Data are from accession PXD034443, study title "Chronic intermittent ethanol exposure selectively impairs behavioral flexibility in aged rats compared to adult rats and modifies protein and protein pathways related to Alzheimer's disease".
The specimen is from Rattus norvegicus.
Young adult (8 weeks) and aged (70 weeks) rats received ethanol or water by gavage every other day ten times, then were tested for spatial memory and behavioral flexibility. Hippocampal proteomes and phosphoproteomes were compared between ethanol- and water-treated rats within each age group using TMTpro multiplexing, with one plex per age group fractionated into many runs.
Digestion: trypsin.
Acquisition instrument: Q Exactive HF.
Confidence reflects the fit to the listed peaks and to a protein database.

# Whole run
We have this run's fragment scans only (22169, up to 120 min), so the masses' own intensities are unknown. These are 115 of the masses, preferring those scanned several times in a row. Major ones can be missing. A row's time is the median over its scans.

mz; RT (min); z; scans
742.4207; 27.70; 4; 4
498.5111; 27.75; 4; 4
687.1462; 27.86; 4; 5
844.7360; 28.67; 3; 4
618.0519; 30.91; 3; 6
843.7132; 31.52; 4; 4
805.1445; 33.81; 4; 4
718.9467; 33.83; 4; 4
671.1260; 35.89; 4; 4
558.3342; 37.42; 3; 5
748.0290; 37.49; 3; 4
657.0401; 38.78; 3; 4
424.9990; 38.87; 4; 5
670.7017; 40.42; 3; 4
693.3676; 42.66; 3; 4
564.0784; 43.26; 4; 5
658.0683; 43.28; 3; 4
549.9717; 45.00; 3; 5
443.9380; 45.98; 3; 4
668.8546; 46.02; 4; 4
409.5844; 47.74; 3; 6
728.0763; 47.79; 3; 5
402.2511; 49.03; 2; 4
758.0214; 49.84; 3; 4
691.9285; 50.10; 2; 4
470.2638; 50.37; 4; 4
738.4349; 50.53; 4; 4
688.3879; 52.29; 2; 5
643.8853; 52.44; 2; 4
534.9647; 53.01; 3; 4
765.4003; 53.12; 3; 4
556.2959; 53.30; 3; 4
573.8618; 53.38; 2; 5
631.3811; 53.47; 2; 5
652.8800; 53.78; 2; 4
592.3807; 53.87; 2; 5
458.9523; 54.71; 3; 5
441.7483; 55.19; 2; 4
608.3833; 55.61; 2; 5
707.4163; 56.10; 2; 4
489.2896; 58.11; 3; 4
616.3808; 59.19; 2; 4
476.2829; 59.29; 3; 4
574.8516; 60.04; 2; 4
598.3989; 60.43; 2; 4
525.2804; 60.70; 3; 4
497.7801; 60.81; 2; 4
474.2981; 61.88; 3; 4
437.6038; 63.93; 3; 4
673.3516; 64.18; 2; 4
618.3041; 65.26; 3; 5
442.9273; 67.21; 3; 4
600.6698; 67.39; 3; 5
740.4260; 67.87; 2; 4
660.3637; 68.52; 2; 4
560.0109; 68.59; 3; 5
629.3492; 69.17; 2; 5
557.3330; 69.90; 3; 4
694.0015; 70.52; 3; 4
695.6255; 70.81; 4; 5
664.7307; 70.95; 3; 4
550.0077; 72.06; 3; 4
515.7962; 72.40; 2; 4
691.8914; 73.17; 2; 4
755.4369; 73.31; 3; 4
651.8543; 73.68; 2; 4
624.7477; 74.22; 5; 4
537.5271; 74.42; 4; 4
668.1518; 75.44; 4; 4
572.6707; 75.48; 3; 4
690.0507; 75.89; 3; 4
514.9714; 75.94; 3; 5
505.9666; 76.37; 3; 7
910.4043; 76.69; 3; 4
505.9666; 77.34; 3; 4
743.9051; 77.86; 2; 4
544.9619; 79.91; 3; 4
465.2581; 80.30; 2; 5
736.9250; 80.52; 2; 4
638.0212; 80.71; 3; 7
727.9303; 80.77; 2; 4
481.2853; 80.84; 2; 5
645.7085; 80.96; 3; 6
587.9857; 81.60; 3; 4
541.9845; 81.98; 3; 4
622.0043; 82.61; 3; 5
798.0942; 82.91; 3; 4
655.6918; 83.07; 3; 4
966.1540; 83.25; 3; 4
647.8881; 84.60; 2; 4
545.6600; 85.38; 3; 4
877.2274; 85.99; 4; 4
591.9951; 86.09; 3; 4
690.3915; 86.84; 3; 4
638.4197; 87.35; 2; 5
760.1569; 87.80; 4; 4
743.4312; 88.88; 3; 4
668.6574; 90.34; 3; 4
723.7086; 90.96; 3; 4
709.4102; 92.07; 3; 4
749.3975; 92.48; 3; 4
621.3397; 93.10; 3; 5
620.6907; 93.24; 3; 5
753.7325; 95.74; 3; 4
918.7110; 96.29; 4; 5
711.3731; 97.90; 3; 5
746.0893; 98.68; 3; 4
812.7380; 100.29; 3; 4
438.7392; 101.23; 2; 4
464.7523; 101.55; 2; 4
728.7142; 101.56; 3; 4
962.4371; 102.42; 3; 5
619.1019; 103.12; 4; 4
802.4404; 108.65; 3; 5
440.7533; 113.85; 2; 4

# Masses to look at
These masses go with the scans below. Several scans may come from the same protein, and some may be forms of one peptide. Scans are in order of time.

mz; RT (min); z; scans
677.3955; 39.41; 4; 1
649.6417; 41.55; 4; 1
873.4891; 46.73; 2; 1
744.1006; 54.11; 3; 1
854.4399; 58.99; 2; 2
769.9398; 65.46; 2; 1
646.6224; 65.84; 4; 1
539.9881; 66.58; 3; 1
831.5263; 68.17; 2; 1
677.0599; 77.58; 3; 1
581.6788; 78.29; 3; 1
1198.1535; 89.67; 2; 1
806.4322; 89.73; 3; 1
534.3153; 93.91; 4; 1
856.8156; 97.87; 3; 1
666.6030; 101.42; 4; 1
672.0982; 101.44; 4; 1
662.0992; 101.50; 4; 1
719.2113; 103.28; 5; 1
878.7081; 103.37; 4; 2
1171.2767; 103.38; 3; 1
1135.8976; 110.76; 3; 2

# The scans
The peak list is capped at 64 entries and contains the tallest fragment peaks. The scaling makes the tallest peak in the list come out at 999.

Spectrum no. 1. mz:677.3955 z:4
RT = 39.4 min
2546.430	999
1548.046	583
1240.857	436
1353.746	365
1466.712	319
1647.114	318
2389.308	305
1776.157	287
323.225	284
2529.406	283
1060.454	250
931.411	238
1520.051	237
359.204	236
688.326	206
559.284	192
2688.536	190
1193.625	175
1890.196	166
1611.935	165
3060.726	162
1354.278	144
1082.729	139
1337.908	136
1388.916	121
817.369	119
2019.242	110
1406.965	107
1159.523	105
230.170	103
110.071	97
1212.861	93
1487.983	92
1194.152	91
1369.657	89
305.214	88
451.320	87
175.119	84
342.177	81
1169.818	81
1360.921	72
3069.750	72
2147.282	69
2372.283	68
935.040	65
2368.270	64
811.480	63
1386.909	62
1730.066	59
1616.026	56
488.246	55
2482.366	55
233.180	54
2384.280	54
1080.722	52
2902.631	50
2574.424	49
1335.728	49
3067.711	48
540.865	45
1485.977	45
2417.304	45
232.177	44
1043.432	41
Assigned peaks:
1548.046	b6+
1240.857	b3+
1466.712	y13+
1647.114	b7+
1776.157	b8+
1060.454	y9+
931.411	y8+
1520.051	a6+
359.204	y3+
688.326	y6+
559.284	y5+
1890.196	b9+
1337.908	b4+
817.369	y7+
2019.242	b10+
1159.523	y10+
1212.861	a3+
1369.657	y12+
305.214	tag ion
175.119	y1+
342.177	y3-NH3+
1169.818	b2+
488.246	y4+
1043.432	y9-NH3+
What it could be:
#1 [TMTpro]-K[TMTpro]K[TMTpro]APPLVENEEAEPSR: 99%

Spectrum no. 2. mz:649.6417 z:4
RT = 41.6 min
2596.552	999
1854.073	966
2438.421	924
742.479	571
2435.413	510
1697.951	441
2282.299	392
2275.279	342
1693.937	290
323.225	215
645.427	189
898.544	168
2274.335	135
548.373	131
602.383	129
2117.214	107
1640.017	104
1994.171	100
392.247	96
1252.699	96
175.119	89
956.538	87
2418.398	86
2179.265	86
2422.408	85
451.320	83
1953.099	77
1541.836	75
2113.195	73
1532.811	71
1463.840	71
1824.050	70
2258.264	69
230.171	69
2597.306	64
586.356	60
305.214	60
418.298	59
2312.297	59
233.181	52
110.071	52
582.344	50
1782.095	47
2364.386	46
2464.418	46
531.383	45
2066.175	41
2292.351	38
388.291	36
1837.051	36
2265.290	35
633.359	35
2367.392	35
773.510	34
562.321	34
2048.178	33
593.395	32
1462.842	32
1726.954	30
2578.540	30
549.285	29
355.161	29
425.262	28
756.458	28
Assigned peaks:
1854.073	b11+
742.479	y4+
645.427	y3+
898.544	int PPRK[TMTpro]D
548.373	y2+
602.383	b3+
1640.017	y9+
1994.171	y12+
392.247	b1+
956.538	b6+
451.320	y1+
305.214	tag ion
1837.051	b11-NH3+
2048.178	b13+
355.161	int PQE
What it could be:
#1 [TMTpro]-SPLPQEPPRK[TMTpro]DPPPK[TMTpro]: 99%

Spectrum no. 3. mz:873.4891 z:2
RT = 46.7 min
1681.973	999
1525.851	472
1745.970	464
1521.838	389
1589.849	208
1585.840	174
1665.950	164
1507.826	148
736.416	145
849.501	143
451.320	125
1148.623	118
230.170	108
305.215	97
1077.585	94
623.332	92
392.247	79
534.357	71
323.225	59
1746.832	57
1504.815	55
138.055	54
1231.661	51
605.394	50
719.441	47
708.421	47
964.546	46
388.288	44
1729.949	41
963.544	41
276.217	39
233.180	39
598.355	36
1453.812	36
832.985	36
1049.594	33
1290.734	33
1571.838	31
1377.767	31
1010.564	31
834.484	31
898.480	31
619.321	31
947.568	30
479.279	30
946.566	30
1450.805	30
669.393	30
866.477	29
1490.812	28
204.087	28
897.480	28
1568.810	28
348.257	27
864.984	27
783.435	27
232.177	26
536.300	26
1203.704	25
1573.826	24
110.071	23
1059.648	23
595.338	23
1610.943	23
Assigned peaks:
1745.970	parent+
736.416	b5+
849.501	b6+
451.320	y1+
1148.623	b9+
305.215	tag ion
1077.585	b8+
623.332	b4+
392.247	b1+
534.357	y2-CH4SO+
1231.661	b10-CH4SO+
605.394	y3-CH4SO+
719.441	y4-CH4SO+
708.421	a5+
964.546	b7+ M+1
963.544	b7+
598.355	y2+
1049.594	a8+
1290.734	y10-CH4SO+
1010.564	y6+
898.480	y5+ M+1
947.568	y6-CH4SO+ M+1
479.279	b2+
946.566	y6-CH4SO+
669.393	y3+
897.480	y5+
864.984	parent-NH3++
783.435	y4+
536.300	b3+
1203.704	y9-CH4SO+
1059.648	y7-CH4SO+
595.338	a4+
What it could be:
#1 [TMTpro]-SSGSLLNNAM[Oxidation]K[TMTpro]: 99%

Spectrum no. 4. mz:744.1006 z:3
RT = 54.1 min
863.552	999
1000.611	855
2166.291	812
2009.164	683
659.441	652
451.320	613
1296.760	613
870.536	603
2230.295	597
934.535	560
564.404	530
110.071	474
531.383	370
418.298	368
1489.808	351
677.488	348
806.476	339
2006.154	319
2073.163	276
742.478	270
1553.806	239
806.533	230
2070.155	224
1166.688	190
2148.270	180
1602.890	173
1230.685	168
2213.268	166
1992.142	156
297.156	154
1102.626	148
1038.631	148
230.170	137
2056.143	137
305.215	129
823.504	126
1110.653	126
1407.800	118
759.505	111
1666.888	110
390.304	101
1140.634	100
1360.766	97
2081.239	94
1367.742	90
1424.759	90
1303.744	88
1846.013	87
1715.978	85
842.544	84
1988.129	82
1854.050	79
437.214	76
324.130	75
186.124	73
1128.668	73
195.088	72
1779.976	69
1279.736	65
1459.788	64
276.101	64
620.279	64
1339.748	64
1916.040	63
Assigned peaks:
863.552	y5+
1000.611	y6+
659.441	b3+
451.320	y1+
1296.760	y9+
870.536	b5-CH4SO+
2230.295	parent+
934.535	b5+
564.404	y2+
110.071	immonium H
531.383	b2+
418.298	b1+
1489.808	b11-CH4SO+
677.488	y3+
806.476	b4+
742.478	b4-CH4SO+
1553.806	b11+
806.533	y4+
1166.688	b8-CH4SO+
1602.890	b12-CH4SO+
1230.685	b8+
297.156	int QPA
1102.626	b7+
1038.631	b7-CH4SO+
305.215	tag ion
1110.653	y7-H2O+
1407.800	y10-NH3+
1666.888	b12+
390.304	a1+
1360.766	b10-CH4SO+
1367.742	b9+
1424.759	b10+
1303.744	b9-CH4SO+
1715.978	b13-CH4SO+
437.214	int HGEI
324.130	int HGE
1128.668	y7+
195.088	int HG
1779.976	b13+
1279.736	y9-NH3+
276.101	int QM[Oxidation]
620.279	int PAQHGE
1339.748	a9+
What it could be:
#1 [TMTpro]-LLQM[Oxidation]QPAQHGEIIK[TMTpro]: 99%

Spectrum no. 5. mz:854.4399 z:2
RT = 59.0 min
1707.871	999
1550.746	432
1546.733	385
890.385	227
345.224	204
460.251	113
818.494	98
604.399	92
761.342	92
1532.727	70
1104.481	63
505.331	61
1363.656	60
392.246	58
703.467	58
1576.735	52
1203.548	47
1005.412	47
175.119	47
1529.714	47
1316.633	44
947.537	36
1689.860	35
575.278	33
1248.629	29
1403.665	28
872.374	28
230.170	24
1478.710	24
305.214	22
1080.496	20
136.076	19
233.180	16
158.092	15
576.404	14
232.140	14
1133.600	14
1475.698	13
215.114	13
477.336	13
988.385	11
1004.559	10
Assigned peaks:
1707.871	parent+
890.385	y8+
345.224	y3+
460.251	y4+
818.494	b5+
604.399	b3+
761.342	y7+
1104.481	y10+
505.331	b2+
1363.656	b10+
392.246	b1+
703.467	b4+
1203.548	y11+
1005.412	y9+
175.119	y1+
1316.633	y12+
947.537	b6+
575.278	y5+
1248.629	b9+
872.374	y8-H2O+
305.214	tag ion
158.092	y1-NH3+
576.404	a3+
232.140	y2+
1133.600	b8+
215.114	y2-NH3+
477.336	a2+
988.385	y9-NH3+
1004.559	b7+
What it could be:
#1 [TMTpro]-SLVVDEGEDDLGR: 99%

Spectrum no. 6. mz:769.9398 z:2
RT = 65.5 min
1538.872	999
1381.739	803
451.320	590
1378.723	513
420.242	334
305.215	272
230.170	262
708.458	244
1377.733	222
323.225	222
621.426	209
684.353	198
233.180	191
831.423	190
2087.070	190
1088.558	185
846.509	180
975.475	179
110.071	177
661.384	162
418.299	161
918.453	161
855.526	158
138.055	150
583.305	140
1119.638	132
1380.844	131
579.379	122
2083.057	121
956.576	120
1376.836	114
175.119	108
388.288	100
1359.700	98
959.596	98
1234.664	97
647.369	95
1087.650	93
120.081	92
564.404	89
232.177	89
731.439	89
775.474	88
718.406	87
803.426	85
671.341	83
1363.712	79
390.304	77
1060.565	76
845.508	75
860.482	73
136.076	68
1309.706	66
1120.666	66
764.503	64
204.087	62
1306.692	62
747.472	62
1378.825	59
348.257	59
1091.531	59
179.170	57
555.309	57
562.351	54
Assigned peaks:
1538.872	parent+
451.320	y1+
420.242	b1+
305.215	tag ion
708.458	y4+
621.426	y3+
684.353	b3+
831.423	b4+
1088.558	b7+
975.475	b6+
918.453	b5+
855.526	y5+
583.305	b2+
1119.638	y7+
956.576	y6+
120.081	immonium F
564.404	y2+
803.426	a4+
1060.565	a7+
136.076	immonium Y
555.309	a2+
What it could be:
#1 [TMTpro]-DYTFSGLK[TMTpro]: 99%

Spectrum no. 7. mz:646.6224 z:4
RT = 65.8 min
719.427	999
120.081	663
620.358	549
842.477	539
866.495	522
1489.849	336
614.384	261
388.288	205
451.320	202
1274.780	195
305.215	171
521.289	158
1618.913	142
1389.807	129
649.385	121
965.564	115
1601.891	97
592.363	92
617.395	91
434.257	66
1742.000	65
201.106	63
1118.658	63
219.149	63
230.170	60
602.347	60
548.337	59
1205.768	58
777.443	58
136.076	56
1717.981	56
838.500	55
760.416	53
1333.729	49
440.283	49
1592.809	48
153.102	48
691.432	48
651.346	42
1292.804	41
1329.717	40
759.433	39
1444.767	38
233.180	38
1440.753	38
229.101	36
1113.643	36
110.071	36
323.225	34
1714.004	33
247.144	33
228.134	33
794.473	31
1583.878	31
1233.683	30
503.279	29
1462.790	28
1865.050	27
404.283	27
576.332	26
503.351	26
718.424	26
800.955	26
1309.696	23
Assigned peaks:
719.427	b4+
120.081	immonium F
620.358	b3+
842.477	y4+
866.495	b5+
614.384	y2+
451.320	y1+
1274.780	y5+
305.215	tag ion
521.289	b2+
1618.913	y8+
1389.807	y6+
649.385	int TDK[TMTpro]
965.564	b6+
1601.891	y8-NH3+
592.363	a3+
434.257	b1+
1742.000	b10+
201.106	int PM-CO
219.149	int VF-CO
602.347	b3-H2O+
548.337	int DK[TMTpro]
777.443	int QTDK[TMTpro]
136.076	immonium Y
1717.981	y9+
838.500	a5+
691.432	a4+
229.101	int PM
1714.004	a10+
247.144	int VF
228.134	int VQ
503.279	b2-H2O+
1865.050	y10+
800.955	y8-H2O++
1309.696	b9+
What it could be:
#1 [TMTpro]-ESVVFVQTDK[TMTpro]PMYK[TMTpro]: 99%

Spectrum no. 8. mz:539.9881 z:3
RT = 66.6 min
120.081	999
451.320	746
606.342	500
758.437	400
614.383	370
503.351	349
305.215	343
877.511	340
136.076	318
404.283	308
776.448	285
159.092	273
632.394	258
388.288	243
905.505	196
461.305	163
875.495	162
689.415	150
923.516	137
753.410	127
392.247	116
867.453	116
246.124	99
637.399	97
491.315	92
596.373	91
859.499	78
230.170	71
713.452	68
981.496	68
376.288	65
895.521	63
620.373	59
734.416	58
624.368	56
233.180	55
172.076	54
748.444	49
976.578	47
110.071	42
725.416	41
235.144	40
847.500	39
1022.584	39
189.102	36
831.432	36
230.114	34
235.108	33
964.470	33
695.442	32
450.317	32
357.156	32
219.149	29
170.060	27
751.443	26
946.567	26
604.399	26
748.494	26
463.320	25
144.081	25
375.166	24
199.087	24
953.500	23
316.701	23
Assigned peaks: none made
What it could be: unassigned

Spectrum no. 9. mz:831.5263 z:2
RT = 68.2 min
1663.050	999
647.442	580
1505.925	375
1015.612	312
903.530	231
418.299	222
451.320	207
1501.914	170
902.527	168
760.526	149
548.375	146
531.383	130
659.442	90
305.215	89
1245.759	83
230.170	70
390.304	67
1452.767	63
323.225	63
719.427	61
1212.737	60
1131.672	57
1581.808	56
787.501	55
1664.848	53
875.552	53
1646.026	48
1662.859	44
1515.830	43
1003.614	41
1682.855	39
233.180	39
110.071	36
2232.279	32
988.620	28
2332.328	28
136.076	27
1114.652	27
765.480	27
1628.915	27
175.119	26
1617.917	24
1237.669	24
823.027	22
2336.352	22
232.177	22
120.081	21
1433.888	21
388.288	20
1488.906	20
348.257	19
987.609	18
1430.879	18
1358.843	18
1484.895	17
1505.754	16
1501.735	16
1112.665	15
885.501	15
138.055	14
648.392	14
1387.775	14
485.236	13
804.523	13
Assigned peaks:
647.442	y3+
1015.612	b6+
418.299	b1+
451.320	y1+
902.527	b5+
760.526	y4+
531.383	b2+
659.442	b3+
305.215	tag ion
390.304	a1+
1131.672	y7+
787.501	b4+
875.552	y5+
1003.614	y6+
1114.652	y7-NH3+
1112.665	b7+
885.501	b5-NH3+
485.236	int IQQD
What it could be:
#1 [TMTpro]-IIQQDIPVK[TMTpro]: 99%

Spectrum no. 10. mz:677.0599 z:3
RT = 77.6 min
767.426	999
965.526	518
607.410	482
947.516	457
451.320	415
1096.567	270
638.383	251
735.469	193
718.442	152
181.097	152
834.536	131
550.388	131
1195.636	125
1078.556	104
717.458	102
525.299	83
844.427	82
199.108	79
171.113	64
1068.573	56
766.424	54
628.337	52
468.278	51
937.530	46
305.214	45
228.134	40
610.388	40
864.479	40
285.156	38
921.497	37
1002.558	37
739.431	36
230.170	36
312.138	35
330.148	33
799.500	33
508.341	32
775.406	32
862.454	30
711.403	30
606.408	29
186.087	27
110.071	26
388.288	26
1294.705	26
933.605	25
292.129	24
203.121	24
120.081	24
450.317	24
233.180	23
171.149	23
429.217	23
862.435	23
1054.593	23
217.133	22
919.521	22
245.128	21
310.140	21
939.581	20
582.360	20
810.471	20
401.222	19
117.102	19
Assigned peaks:
767.426	b4+
965.526	b6+
607.410	y3+
947.516	b6-H2O+
451.320	y1+
1096.567	b7+
638.383	b3+
735.469	y4+
718.442	y4-NH3+
181.097	int PT-H2O
834.536	y5+
550.388	y2+
1195.636	b8+
1078.556	b7-H2O+
717.458	y4-H2O+
525.299	b2+
199.108	int PT
171.113	int GI
1068.573	a7+
468.278	b1+
937.530	a6+
305.214	tag ion
228.134	int VQ
610.388	a3+
864.479	b5+
285.156	int VQG
739.431	a4+
312.138	int PTM-H2O
330.148	int PTM
186.087	int QG
1294.705	b9+
933.605	y6+
429.217	int PTMV
What it could be:
#1 [TMTpro]-YGIEPTMVVQGVK[TMTpro]: 99%
Looks chimeric with: [TMTpro]-GHEFSIPFVEMK[TMTpro] (3+, m/z 677.04): y2+ 582.360, b3+ 628.337, y3+ 711.403, b4+ 775.406, y4+ 810.471, b5+ 862.435, y6+ 1054.593

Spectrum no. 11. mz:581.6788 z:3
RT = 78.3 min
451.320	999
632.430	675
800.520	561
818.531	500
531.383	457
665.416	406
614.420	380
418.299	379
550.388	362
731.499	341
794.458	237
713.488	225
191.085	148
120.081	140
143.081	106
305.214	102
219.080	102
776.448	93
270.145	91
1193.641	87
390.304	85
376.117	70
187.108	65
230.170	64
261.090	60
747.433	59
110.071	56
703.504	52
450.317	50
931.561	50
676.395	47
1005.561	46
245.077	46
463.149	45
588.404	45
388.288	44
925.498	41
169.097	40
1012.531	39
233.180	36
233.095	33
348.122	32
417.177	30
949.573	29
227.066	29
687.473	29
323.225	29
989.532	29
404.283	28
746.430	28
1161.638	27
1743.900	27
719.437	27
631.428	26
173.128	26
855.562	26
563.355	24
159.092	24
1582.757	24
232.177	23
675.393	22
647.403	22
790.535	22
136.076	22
Assigned peaks:
451.320	y1+
632.430	b3+
800.520	b5-H2O+
818.531	b5+
531.383	b2+
665.416	y3+
614.420	b3-H2O+
418.299	b1+
550.388	y2+
731.499	b4+
794.458	y4+
713.488	b4-H2O+
191.085	int SM-CO
305.214	tag ion
219.080	int SM
776.448	y4-H2O+
1193.641	b8+
390.304	a1+
376.117	int MED
187.108	int VS
261.090	int ME
703.504	a4+
931.561	b6-H2O+
245.077	int ED
463.149	int SMED
925.498	y5+
169.097	int VS-H2O
1012.531	y6+
233.095	int ME-CO
348.122	int SME
949.573	b6+
227.066	int ED-H2O
647.403	y3-H2O+
790.535	a5+
What it could be:
#1 [TMTpro]-IITVSMEDVK[TMTpro]: 99%

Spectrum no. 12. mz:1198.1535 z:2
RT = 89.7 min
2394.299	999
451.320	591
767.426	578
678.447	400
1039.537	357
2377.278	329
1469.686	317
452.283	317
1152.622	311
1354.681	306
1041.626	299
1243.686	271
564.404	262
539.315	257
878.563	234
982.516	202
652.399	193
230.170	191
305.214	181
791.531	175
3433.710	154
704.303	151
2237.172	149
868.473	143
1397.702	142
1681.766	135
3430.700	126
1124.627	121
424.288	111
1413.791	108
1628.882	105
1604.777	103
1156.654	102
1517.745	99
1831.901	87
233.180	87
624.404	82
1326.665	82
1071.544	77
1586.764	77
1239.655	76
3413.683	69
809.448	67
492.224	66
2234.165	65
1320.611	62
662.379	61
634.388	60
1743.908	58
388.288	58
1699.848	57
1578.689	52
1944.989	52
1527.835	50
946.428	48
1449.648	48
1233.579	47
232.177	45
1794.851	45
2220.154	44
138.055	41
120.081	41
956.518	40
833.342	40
Assigned peaks:
451.320	y1+
767.426	b4+
678.447	y3+
1039.537	b7+
452.283	b1+
1152.622	b8+
1354.681	b10+
1041.626	y6+
1243.686	y8+
564.404	y2+
539.315	b2+
878.563	y5+
982.516	b6+
652.399	b3+
305.214	tag ion
791.531	y4+
868.473	b5+
1124.627	a8+
424.288	a1+
1413.791	y10+
1628.882	y12+
1604.777	b12+
1156.654	y7+
1517.745	b11+
1831.901	b14+
624.404	a3+
1586.764	b12-H2O+
1239.655	b9+
634.388	b3-H2O+
1743.908	y13+
1699.848	b13-H2O+
1944.989	b15+
1527.835	y11+
120.081	immonium F
What it could be:
#1 [TMTpro]-FSIDTNGISDYSLNIK[TMTpro]: 99%

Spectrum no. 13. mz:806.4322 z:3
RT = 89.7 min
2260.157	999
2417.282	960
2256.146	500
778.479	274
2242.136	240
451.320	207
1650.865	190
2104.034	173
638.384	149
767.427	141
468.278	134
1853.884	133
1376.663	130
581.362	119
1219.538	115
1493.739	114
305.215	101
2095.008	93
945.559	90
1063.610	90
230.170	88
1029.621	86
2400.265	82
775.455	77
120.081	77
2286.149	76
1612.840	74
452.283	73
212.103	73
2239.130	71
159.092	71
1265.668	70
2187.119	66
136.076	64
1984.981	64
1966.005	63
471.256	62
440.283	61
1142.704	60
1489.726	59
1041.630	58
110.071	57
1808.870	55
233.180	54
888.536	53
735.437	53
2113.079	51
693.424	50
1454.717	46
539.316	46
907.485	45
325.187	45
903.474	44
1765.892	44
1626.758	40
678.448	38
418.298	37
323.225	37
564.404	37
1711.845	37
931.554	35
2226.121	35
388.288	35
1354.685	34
Against scan 12, this peptide measures about 21.98 Da heavier. Recurring here: scan 12's b1+, b2+, b4+, y1+, y2+, y3+ and y6+. Moved by the same mass: that scan's b10+ to 1376.663, b12+ to 1626.758, b14+ to 1853.884, y8+ to 1265.668, y12+ to 1650.865.
Assigned peaks:
2417.282	parent+
451.320	y1+
1650.865	y12+
767.427	b4+
1853.884	b14+
1376.663	b10+
305.215	tag ion
120.081	immonium F
452.283	b1+
1265.668	y8+
136.076	immonium Y
1966.005	y15+
1041.630	y6+
539.316	b2+
1765.892	y13+
1626.758	b12+
678.448	y3+
564.404	y2+
What it could be:
#1 [TMTpro]-FSIDTNGISDYSLNIK[TMTpro] plus a sodium ion in place of a proton (+21.982 Da), site not determined: 90%

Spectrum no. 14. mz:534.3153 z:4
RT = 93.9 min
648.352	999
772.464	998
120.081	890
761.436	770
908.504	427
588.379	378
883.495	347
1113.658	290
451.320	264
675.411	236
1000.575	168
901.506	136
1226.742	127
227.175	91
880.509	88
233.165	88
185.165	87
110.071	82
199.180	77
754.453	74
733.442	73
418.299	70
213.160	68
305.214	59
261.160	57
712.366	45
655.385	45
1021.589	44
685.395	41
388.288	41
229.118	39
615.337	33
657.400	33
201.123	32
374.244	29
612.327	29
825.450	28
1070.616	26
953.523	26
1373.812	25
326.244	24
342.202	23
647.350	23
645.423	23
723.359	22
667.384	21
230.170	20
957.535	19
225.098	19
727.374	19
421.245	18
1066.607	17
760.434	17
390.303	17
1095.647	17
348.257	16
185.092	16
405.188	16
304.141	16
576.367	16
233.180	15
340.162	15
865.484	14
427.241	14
Assigned peaks:
648.352	b3+
772.464	y4+
120.081	immonium F
761.436	b4+
908.504	b5+
588.379	y2+
883.495	y5-H2O+
1113.658	y7+
451.320	y1+
675.411	y3+
1000.575	y6+
901.506	y5+
1226.742	y8+
227.175	int IL
880.509	a5+
233.165	int LF-CO
185.165	int LV-CO
110.071	immonium H
199.180	int IL-CO
754.453	y4-H2O+
733.442	a4+
418.299	b1+
213.160	int LV
305.214	tag ion
261.160	int LF
1021.589	b6+
229.118	int DL
657.400	y3-H2O+
201.123	int DL-CO
374.244	int LFI
1373.812	y9+
326.244	int ILV
342.202	int LVE
225.098	int SH
390.303	a1+
1095.647	y7-H2O+
185.092	int PS
What it could be:
#1 [TMTpro]-LDDLFILVEPSHK[TMTpro]: 99%

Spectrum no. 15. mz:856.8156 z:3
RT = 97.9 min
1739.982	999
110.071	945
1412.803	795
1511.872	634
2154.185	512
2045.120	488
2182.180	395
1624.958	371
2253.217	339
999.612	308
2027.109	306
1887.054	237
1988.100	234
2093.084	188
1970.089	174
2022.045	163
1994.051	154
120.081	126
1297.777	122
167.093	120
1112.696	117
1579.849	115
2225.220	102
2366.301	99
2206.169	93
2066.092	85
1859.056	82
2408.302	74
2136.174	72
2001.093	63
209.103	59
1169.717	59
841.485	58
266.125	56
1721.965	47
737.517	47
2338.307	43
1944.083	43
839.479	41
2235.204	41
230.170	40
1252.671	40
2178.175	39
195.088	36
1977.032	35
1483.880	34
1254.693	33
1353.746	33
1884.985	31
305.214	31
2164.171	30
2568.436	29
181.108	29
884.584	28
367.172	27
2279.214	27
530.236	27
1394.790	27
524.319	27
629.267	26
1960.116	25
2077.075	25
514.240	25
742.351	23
Assigned peaks:
1739.982	b10+
110.071	immonium H
1412.803	b7+
1511.872	b8+
2154.185	a14+
2045.120	b13+
2182.180	b14+
1624.958	b9+
2253.217	b15+
999.612	b3+
2027.109	b13-H2O+
1887.054	b11+
1988.100	b12+
1970.089	b12-H2O+
120.081	immonium F
1297.777	b6+
167.093	int GH-CO
1112.696	b4+
2225.220	a15+
2366.301	b16+
1859.056	a11+
209.103	int HA
1169.717	b5+
266.125	int GHA
1721.965	b10-H2O+
737.517	b1+
2338.307	a16+
2235.204	b15-H2O+
195.088	int GH
1483.880	a8+
305.214	tag ion
2164.171	b14-H2O+
2568.436	parent+
181.108	int HA-CO
884.584	b2+
367.172	int TGHA
1394.790	b7-H2O+
524.319	y5+
1960.116	a12+
What it could be:
#1 [TMTpro]-K[TMTpro]FDLGQDVIDFTGHALAL: 99%

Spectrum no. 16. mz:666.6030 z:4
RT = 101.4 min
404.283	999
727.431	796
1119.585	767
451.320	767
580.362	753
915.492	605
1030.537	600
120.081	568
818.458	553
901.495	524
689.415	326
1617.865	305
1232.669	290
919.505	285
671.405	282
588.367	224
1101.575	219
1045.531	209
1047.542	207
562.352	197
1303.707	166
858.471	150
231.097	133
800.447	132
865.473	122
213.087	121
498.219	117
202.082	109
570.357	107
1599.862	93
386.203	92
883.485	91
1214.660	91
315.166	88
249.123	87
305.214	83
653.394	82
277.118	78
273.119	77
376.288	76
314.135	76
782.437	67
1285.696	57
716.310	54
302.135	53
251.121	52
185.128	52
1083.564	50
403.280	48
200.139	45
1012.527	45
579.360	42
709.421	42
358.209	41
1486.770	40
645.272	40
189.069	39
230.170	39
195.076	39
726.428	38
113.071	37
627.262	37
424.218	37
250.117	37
Assigned peaks:
404.283	b1+
727.431	y3+
1119.585	b8+
451.320	y1+
580.362	y2+
915.492	y5+
1030.537	b7-H2O+
120.081	immonium F
818.458	b5+
901.495	b6-H2O+
689.415	b4+
1617.865	b13+
1232.669	b9+
919.505	b6+
671.405	b4-H2O+
588.367	b3+
1101.575	b8-H2O+
562.352	y2-H2O+
1303.707	b10+
858.471	y4+
231.097	int TE
800.447	b5-H2O+
213.087	int TE-H2O
202.082	int SN
570.357	b3-H2O+
1599.862	b13-H2O+
386.203	int LASN
1214.660	b9-H2O+
315.166	int SNL
249.123	int FE-CO
305.214	tag ion
277.118	int FE
273.119	int ASN
376.288	a1+
1285.696	b10-H2O+
302.135	int TEA
185.128	int AL
709.421	y3-H2O+
1486.770	b12-H2O+
645.272	int PSTETE
189.069	int MG
What it could be:
#1 [TMTpro]-VPSTETEALASNLMGMFEK[TMTpro]: 99%

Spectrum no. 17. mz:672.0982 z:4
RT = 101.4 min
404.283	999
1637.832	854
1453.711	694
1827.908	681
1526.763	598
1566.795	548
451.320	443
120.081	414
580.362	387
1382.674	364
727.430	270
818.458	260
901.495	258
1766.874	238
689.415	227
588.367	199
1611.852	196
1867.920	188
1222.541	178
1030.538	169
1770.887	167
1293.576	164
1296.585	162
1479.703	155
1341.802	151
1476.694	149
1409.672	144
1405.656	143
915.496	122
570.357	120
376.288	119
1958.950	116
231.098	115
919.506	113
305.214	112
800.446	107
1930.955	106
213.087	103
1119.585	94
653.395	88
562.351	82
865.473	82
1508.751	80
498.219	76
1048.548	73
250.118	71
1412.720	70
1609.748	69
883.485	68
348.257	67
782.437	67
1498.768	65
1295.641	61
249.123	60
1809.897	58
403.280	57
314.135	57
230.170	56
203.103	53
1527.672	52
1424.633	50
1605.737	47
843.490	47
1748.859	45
Assigned peaks: none made
What it could be: unassigned

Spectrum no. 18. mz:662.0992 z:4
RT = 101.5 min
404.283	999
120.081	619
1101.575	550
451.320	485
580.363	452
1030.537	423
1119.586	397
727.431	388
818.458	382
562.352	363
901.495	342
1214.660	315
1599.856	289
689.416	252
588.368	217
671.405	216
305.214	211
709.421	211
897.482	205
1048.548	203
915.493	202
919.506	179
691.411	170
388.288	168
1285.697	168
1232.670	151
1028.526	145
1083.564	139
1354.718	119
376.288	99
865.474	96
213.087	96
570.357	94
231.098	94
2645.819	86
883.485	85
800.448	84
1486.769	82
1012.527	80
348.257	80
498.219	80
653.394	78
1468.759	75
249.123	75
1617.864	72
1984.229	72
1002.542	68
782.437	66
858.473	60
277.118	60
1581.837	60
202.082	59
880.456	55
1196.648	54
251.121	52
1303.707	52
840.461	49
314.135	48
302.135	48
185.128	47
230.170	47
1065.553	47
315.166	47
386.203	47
Assigned peaks:
404.283	b1+
120.081	immonium F
1101.575	b8+
451.320	y1+
580.363	y2+
1030.537	b7+
727.431	y3+
818.458	b5+
562.352	y2-H2O+
901.495	b6+
1214.660	b9+
1599.856	b13+
689.416	b4+
588.368	b3+
671.405	b4-H2O+
305.214	tag ion
709.421	y3-H2O+
897.482	y5-H2O+
915.493	y5+
1285.697	b10+
1028.526	y6-H2O+
1083.564	b8-H2O+
1354.718	b11-H2O+
376.288	a1+
213.087	int ET[Dehydrated]
570.357	b3-H2O+
231.098	int TE
883.485	b6-H2O+
800.448	b5-H2O+
1486.769	b12+
1012.527	b7-H2O+
498.219	int PSTET[Dehydrated]
1468.759	b12-H2O+
249.123	int FE-CO
1002.542	a7+
858.473	y4+
277.118	int FE
1581.837	b13-H2O+
202.082	int SN
1196.648	b9-H2O+
840.461	y4-H2O+
314.135	int TET[Dehydrated]
185.128	int AL
315.166	int SNL
386.203	int LASN
What it could be:
#1 [TMTpro]-VPSTET[Dehydrated]EALASNLMGMFEK[TMTpro]: 35%
#2 [TMTpro]-VPSTETE[Dehydrated]ALASNLMGMFEK[TMTpro]: 25%
#3 [TMTpro]-VPSTETEALAS[Dehydrated]NLMGMFEK[TMTpro]: 10%
#4 [TMTpro]-VPST[Dehydrated]ETEALASNLMGMFEK[TMTpro]: 5%
These differ only in where the modification sits.

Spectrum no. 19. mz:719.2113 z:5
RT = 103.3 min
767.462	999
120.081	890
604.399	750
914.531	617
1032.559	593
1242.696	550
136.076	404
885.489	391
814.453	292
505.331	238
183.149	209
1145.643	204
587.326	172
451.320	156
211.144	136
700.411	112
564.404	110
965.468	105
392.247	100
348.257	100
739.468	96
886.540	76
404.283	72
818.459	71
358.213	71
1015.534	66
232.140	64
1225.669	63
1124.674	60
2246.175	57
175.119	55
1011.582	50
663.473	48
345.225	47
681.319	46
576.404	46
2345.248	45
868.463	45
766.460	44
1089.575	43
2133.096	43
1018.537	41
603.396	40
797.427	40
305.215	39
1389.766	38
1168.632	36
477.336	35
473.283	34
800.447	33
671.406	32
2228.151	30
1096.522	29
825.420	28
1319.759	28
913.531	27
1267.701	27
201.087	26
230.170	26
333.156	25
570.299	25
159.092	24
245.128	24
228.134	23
Assigned peaks:
451.320	y1+
564.404	y2+
965.468	b6+
392.247	a1+
2246.175	b17+
663.473	y3+
681.319	b3+
2345.248	b18+
2133.096	b16+
305.215	tag ion
2228.151	b17-H2O+
What it could be:
#1 [TMTpro]-DTC[Carbamidomethyl]LNGLVQLLSNRDELVVAESVVVIK[TMTpro]: 90%

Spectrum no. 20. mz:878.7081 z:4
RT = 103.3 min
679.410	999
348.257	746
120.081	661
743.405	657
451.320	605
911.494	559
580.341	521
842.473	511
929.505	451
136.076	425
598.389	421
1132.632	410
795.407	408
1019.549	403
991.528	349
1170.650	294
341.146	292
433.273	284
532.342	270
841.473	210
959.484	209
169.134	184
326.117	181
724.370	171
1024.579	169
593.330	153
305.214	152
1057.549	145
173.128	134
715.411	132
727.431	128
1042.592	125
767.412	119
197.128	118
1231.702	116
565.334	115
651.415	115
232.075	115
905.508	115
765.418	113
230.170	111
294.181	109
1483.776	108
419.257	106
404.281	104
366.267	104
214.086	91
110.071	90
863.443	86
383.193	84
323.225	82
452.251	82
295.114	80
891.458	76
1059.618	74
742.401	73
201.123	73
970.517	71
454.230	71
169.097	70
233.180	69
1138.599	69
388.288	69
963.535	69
Assigned peaks:
120.081	immonium F
743.405	b3+
451.320	y1+
911.494	b5-H2O+
580.341	b2+
842.473	b4+
929.505	b5+
136.076	immonium Y
598.389	y2+
1170.650	b7+
433.273	b1+
841.473	y4+
169.134	int PV-CO
1024.579	b6-H2O+
593.330	int PPVGEL
305.214	tag ion
1057.549	y6+
173.128	int SI-CO
715.411	a3+
727.431	y3+
1042.592	b6+
197.128	int PV
294.181	int PPV
1483.776	y10-CH4SO+
383.193	int PVGE
201.123	int SI
970.517	y5+
169.097	int AP
What it could be:
#1 [TMTpro]-QFYVSIQPPVGELMAPVFM[Oxidation]SENEFK[TMTpro]: 65%
#2 [TMTpro]-QFYVSIQPPVGELM[Oxidation]APVFMSENEFK[TMTpro]: 30%
These differ only in where the modification sits.

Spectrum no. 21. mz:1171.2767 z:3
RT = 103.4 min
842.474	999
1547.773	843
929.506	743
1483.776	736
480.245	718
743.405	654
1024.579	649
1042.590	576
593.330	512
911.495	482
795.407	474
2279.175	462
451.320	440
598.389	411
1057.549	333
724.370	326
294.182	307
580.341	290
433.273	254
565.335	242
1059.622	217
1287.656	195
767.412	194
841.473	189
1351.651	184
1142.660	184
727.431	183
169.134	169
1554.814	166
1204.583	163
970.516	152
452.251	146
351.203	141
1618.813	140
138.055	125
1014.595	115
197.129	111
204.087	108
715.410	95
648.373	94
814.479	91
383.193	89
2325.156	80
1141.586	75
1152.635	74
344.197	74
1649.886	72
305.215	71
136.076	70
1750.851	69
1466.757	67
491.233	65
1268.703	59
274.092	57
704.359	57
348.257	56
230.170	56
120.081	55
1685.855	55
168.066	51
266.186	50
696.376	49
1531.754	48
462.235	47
Assigned peaks:
842.474	b4+
1547.773	y10+
929.506	b5+
1483.776	y10-CH4SO+
480.245	int PPVGE
743.405	b3+
1024.579	b6-H2O+
1042.590	b6+
593.330	int PPVGEL
911.495	b5-H2O+
451.320	y1+
598.389	y2+
1057.549	y6+
294.182	int PPV
580.341	b2+
433.273	b1+
1287.656	y8-CH4SO+
841.473	y4+
1351.651	y8+
727.431	y3+
169.134	int PV-CO
1554.814	y11-CH4SO+
1204.583	y7+
970.516	y5+
351.203	int PPVG
1618.813	y11+
1014.595	a6+
197.129	int PV
715.410	a3+
814.479	a4+
383.193	int PVGE
2325.156	y18-NH3+
1152.635	b7-H2O+
344.197	int PVF
1649.886	b12+
305.215	tag ion
136.076	immonium Y
1466.757	y23++
491.233	int PVFM[Oxidation]
120.081	immonium F
1685.855	y12-CH4SO+
1531.754	y24-NH3++
What it could be:
#1 [TMTpro]-QFYVSIQPPVGELMAPVFM[Oxidation]SENEFK[TMTpro]: 99%

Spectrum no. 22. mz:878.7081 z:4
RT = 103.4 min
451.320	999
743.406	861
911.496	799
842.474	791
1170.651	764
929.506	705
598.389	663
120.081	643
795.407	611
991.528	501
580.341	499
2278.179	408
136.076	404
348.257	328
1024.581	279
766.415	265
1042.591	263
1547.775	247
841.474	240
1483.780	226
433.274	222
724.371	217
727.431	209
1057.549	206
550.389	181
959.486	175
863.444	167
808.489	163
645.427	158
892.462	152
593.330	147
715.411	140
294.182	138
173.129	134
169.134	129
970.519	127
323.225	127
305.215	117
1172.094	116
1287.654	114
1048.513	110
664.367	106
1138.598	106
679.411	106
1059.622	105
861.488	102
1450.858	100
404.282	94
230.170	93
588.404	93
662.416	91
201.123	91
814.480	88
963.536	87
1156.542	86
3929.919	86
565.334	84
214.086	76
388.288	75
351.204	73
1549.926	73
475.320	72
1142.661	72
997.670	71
The same neutral mass as scan 21, at another charge and at about the same time. The peaks in common include scan 21's b6+, y1+, y2+, y3+, y4+, y5+, y6+ and y10+.
Assigned peaks:
451.320	y1+
743.406	b3+
911.496	b5-H2O+
842.474	b4+
1170.651	b7+
929.506	b5+
598.389	y2+
120.081	immonium F
580.341	b2+
2278.179	y18-CH4SO+
136.076	immonium Y
1024.581	b6-H2O+
1042.591	b6+
1547.775	y10+
841.474	y4+
1483.780	y10-CH4SO+
433.274	b1+
727.431	y3+
1057.549	y6+
593.330	int PPVGEL
715.411	a3+
294.182	int PPV
173.129	int SI-CO
970.519	y5+
305.215	tag ion
1287.654	y8-CH4SO+
201.123	int SI
814.480	a4+
351.204	int PPVG
1142.661	a7+
What it could be:
#1 [TMTpro]-QFYVSIQPPVGELMAPVFM[Oxidation]SENEFK[TMTpro]: 95%

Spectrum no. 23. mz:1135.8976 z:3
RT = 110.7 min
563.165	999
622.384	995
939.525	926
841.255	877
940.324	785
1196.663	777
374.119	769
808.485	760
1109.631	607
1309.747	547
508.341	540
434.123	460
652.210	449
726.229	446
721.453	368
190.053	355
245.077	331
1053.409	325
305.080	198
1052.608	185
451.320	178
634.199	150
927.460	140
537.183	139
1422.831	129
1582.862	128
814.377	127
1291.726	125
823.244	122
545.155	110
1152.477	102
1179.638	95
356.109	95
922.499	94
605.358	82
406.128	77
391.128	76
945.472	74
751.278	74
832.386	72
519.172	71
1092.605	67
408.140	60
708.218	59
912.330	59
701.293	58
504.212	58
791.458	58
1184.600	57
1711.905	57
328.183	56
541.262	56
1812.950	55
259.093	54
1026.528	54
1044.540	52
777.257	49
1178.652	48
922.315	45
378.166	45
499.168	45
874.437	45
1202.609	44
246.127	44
Assigned peaks:
563.165	b4+
622.384	y3+
939.525	y6+
841.255	b6+
940.324	b7+
1196.663	y9+
374.119	int DEE
808.485	y5+
1109.631	y8+
1309.747	y10+
508.341	y2+
434.123	b3+
726.229	b5+
721.453	y4+
190.053	b1+
245.077	int DE
1053.409	b8+
305.080	b2+
1052.608	y7+
451.320	y1+
537.183	int DEEY
1422.831	y11+
1582.862	y12+
1291.726	y10-H2O+
823.244	b6-H2O+
545.155	b4-H2O+
1152.477	b9+
1179.638	y9-NH3+
356.109	int DEE-H2O
922.499	y6-NH3+
605.358	y3-NH3+
406.128	a3+
391.128	int TEC[Carbamidomethyl]
1092.605	y8-NH3+
408.140	int EYD
708.218	b5-H2O+
912.330	a7+
504.212	int LTEC[Carbamidomethyl]
791.458	y5-NH3+
1711.905	y13+
1812.950	y14+
259.093	int EE
777.257	b6-CH4SO+
1178.652	y9-H2O+
922.315	b7-H2O+
378.166	int YDV
499.168	b4-CH4SO+
What it could be:
#1 [Acetyl]-M[Oxidation]DEEYDVIVLGTGLTEC[Carbamidomethyl]ILSGIMSVNGK[TMTpro]: 99%

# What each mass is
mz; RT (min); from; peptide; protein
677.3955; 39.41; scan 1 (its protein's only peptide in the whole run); [TMTpro]-K[TMTpro]K[TMTpro]APPLVENEEAEPSR; Gipc1 (rests on one peptide)
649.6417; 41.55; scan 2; [TMTpro]-SPLPQEPPRK[TMTpro]DPPPK[TMTpro]; A1i3
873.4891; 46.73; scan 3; [TMTpro]-SSGSLLNNAM[Oxidation]K[TMTpro]; A1i3 (or a close relative)
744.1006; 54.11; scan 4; [TMTpro]-LLQM[Oxidation]QPAQHGEIIK[TMTpro]; Ap3b2
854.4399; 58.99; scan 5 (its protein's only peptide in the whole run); [TMTpro]-SLVVDEGEDDLGR; Ccs (rests on one peptide)
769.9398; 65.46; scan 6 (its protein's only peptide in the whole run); [TMTpro]-DYTFSGLK[TMTpro]; Rp2 (rests on one peptide)
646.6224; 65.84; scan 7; [TMTpro]-ESVVFVQTDK[TMTpro]PMYK[TMTpro]; A1i3 (or a close relative)
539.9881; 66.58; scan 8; no label; -
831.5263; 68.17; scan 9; [TMTpro]-IIQQDIPVK[TMTpro]; A1i3 (or a close relative)
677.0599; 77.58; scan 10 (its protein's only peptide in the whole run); [TMTpro]-YGIEPTMVVQGVK[TMTpro]; Uba6 (rests on one peptide)
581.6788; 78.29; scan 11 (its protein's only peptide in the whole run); [TMTpro]-IITVSMEDVK[TMTpro]; Nsun2 (rests on one peptide)
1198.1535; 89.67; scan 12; [TMTpro]-FSIDTNGISDYSLNIK[TMTpro]; A1i3
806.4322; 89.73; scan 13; [TMTpro]-FSIDTNGISDYSLNIK[TMTpro] plus a sodium ion in place of a proton (+21.982 Da), site not determined; A1i3
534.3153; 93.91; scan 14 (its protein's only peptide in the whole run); [TMTpro]-LDDLFILVEPSHK[TMTpro]; Plxna2 (rests on one peptide)
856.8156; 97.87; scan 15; [TMTpro]-K[TMTpro]FDLGQDVIDFTGHALAL; Gdi1
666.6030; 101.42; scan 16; [TMTpro]-VPSTETEALASNLMGMFEK[TMTpro]; Gdi1
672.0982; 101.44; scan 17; no label; -
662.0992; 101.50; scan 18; [TMTpro]-VPSTET[Dehydrated]EALASNLMGMFEK[TMTpro] (only a guess); Gdi1, if the peptide is right
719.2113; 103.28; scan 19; [TMTpro]-DTC[Carbamidomethyl]LNGLVQLLSNRDELVVAESVVVIK[TMTpro]; Ap3b2
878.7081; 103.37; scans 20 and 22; [TMTpro]-QFYVSIQPPVGELMAPVFM[Oxidation]SENEFK[TMTpro]; Ap3b2
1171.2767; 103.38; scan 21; [TMTpro]-QFYVSIQPPVGELMAPVFM[Oxidation]SENEFK[TMTpro]; Ap3b2
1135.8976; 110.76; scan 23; [Acetyl]-M[Oxidation]DEEYDVIVLGTGLTEC[Carbamidomethyl]ILSGIMSVNGK[TMTpro]; Gdi1

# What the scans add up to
- Scans 2, 3, 7, 9, 12 and 13: 5 peptides of Alpha-1-inhibitor 3 (A1i3, P14046). These scans cover residues 126-139, 405-420, 713-727, 1085-1095 and 1435-1443 of its 1477 residues. 3 of the peptides could also come from a close relative.
- Scans 4, 19, 20, 21 and 22: 3 peptides of AP-3 complex subunit beta (Ap3b2, A0ABK0LE23). These scans cover residues 488-514, 516-529 and 1002-1026 of its 1125 residues.
- Scans 15, 16 and 23: 3 peptides of Rab GDP dissociation inhibitor alpha (Gdi1, P50398). These scans cover residues 1-28, 119-137 and 174-191 of its 447 residues. Scan 18 may belong here too.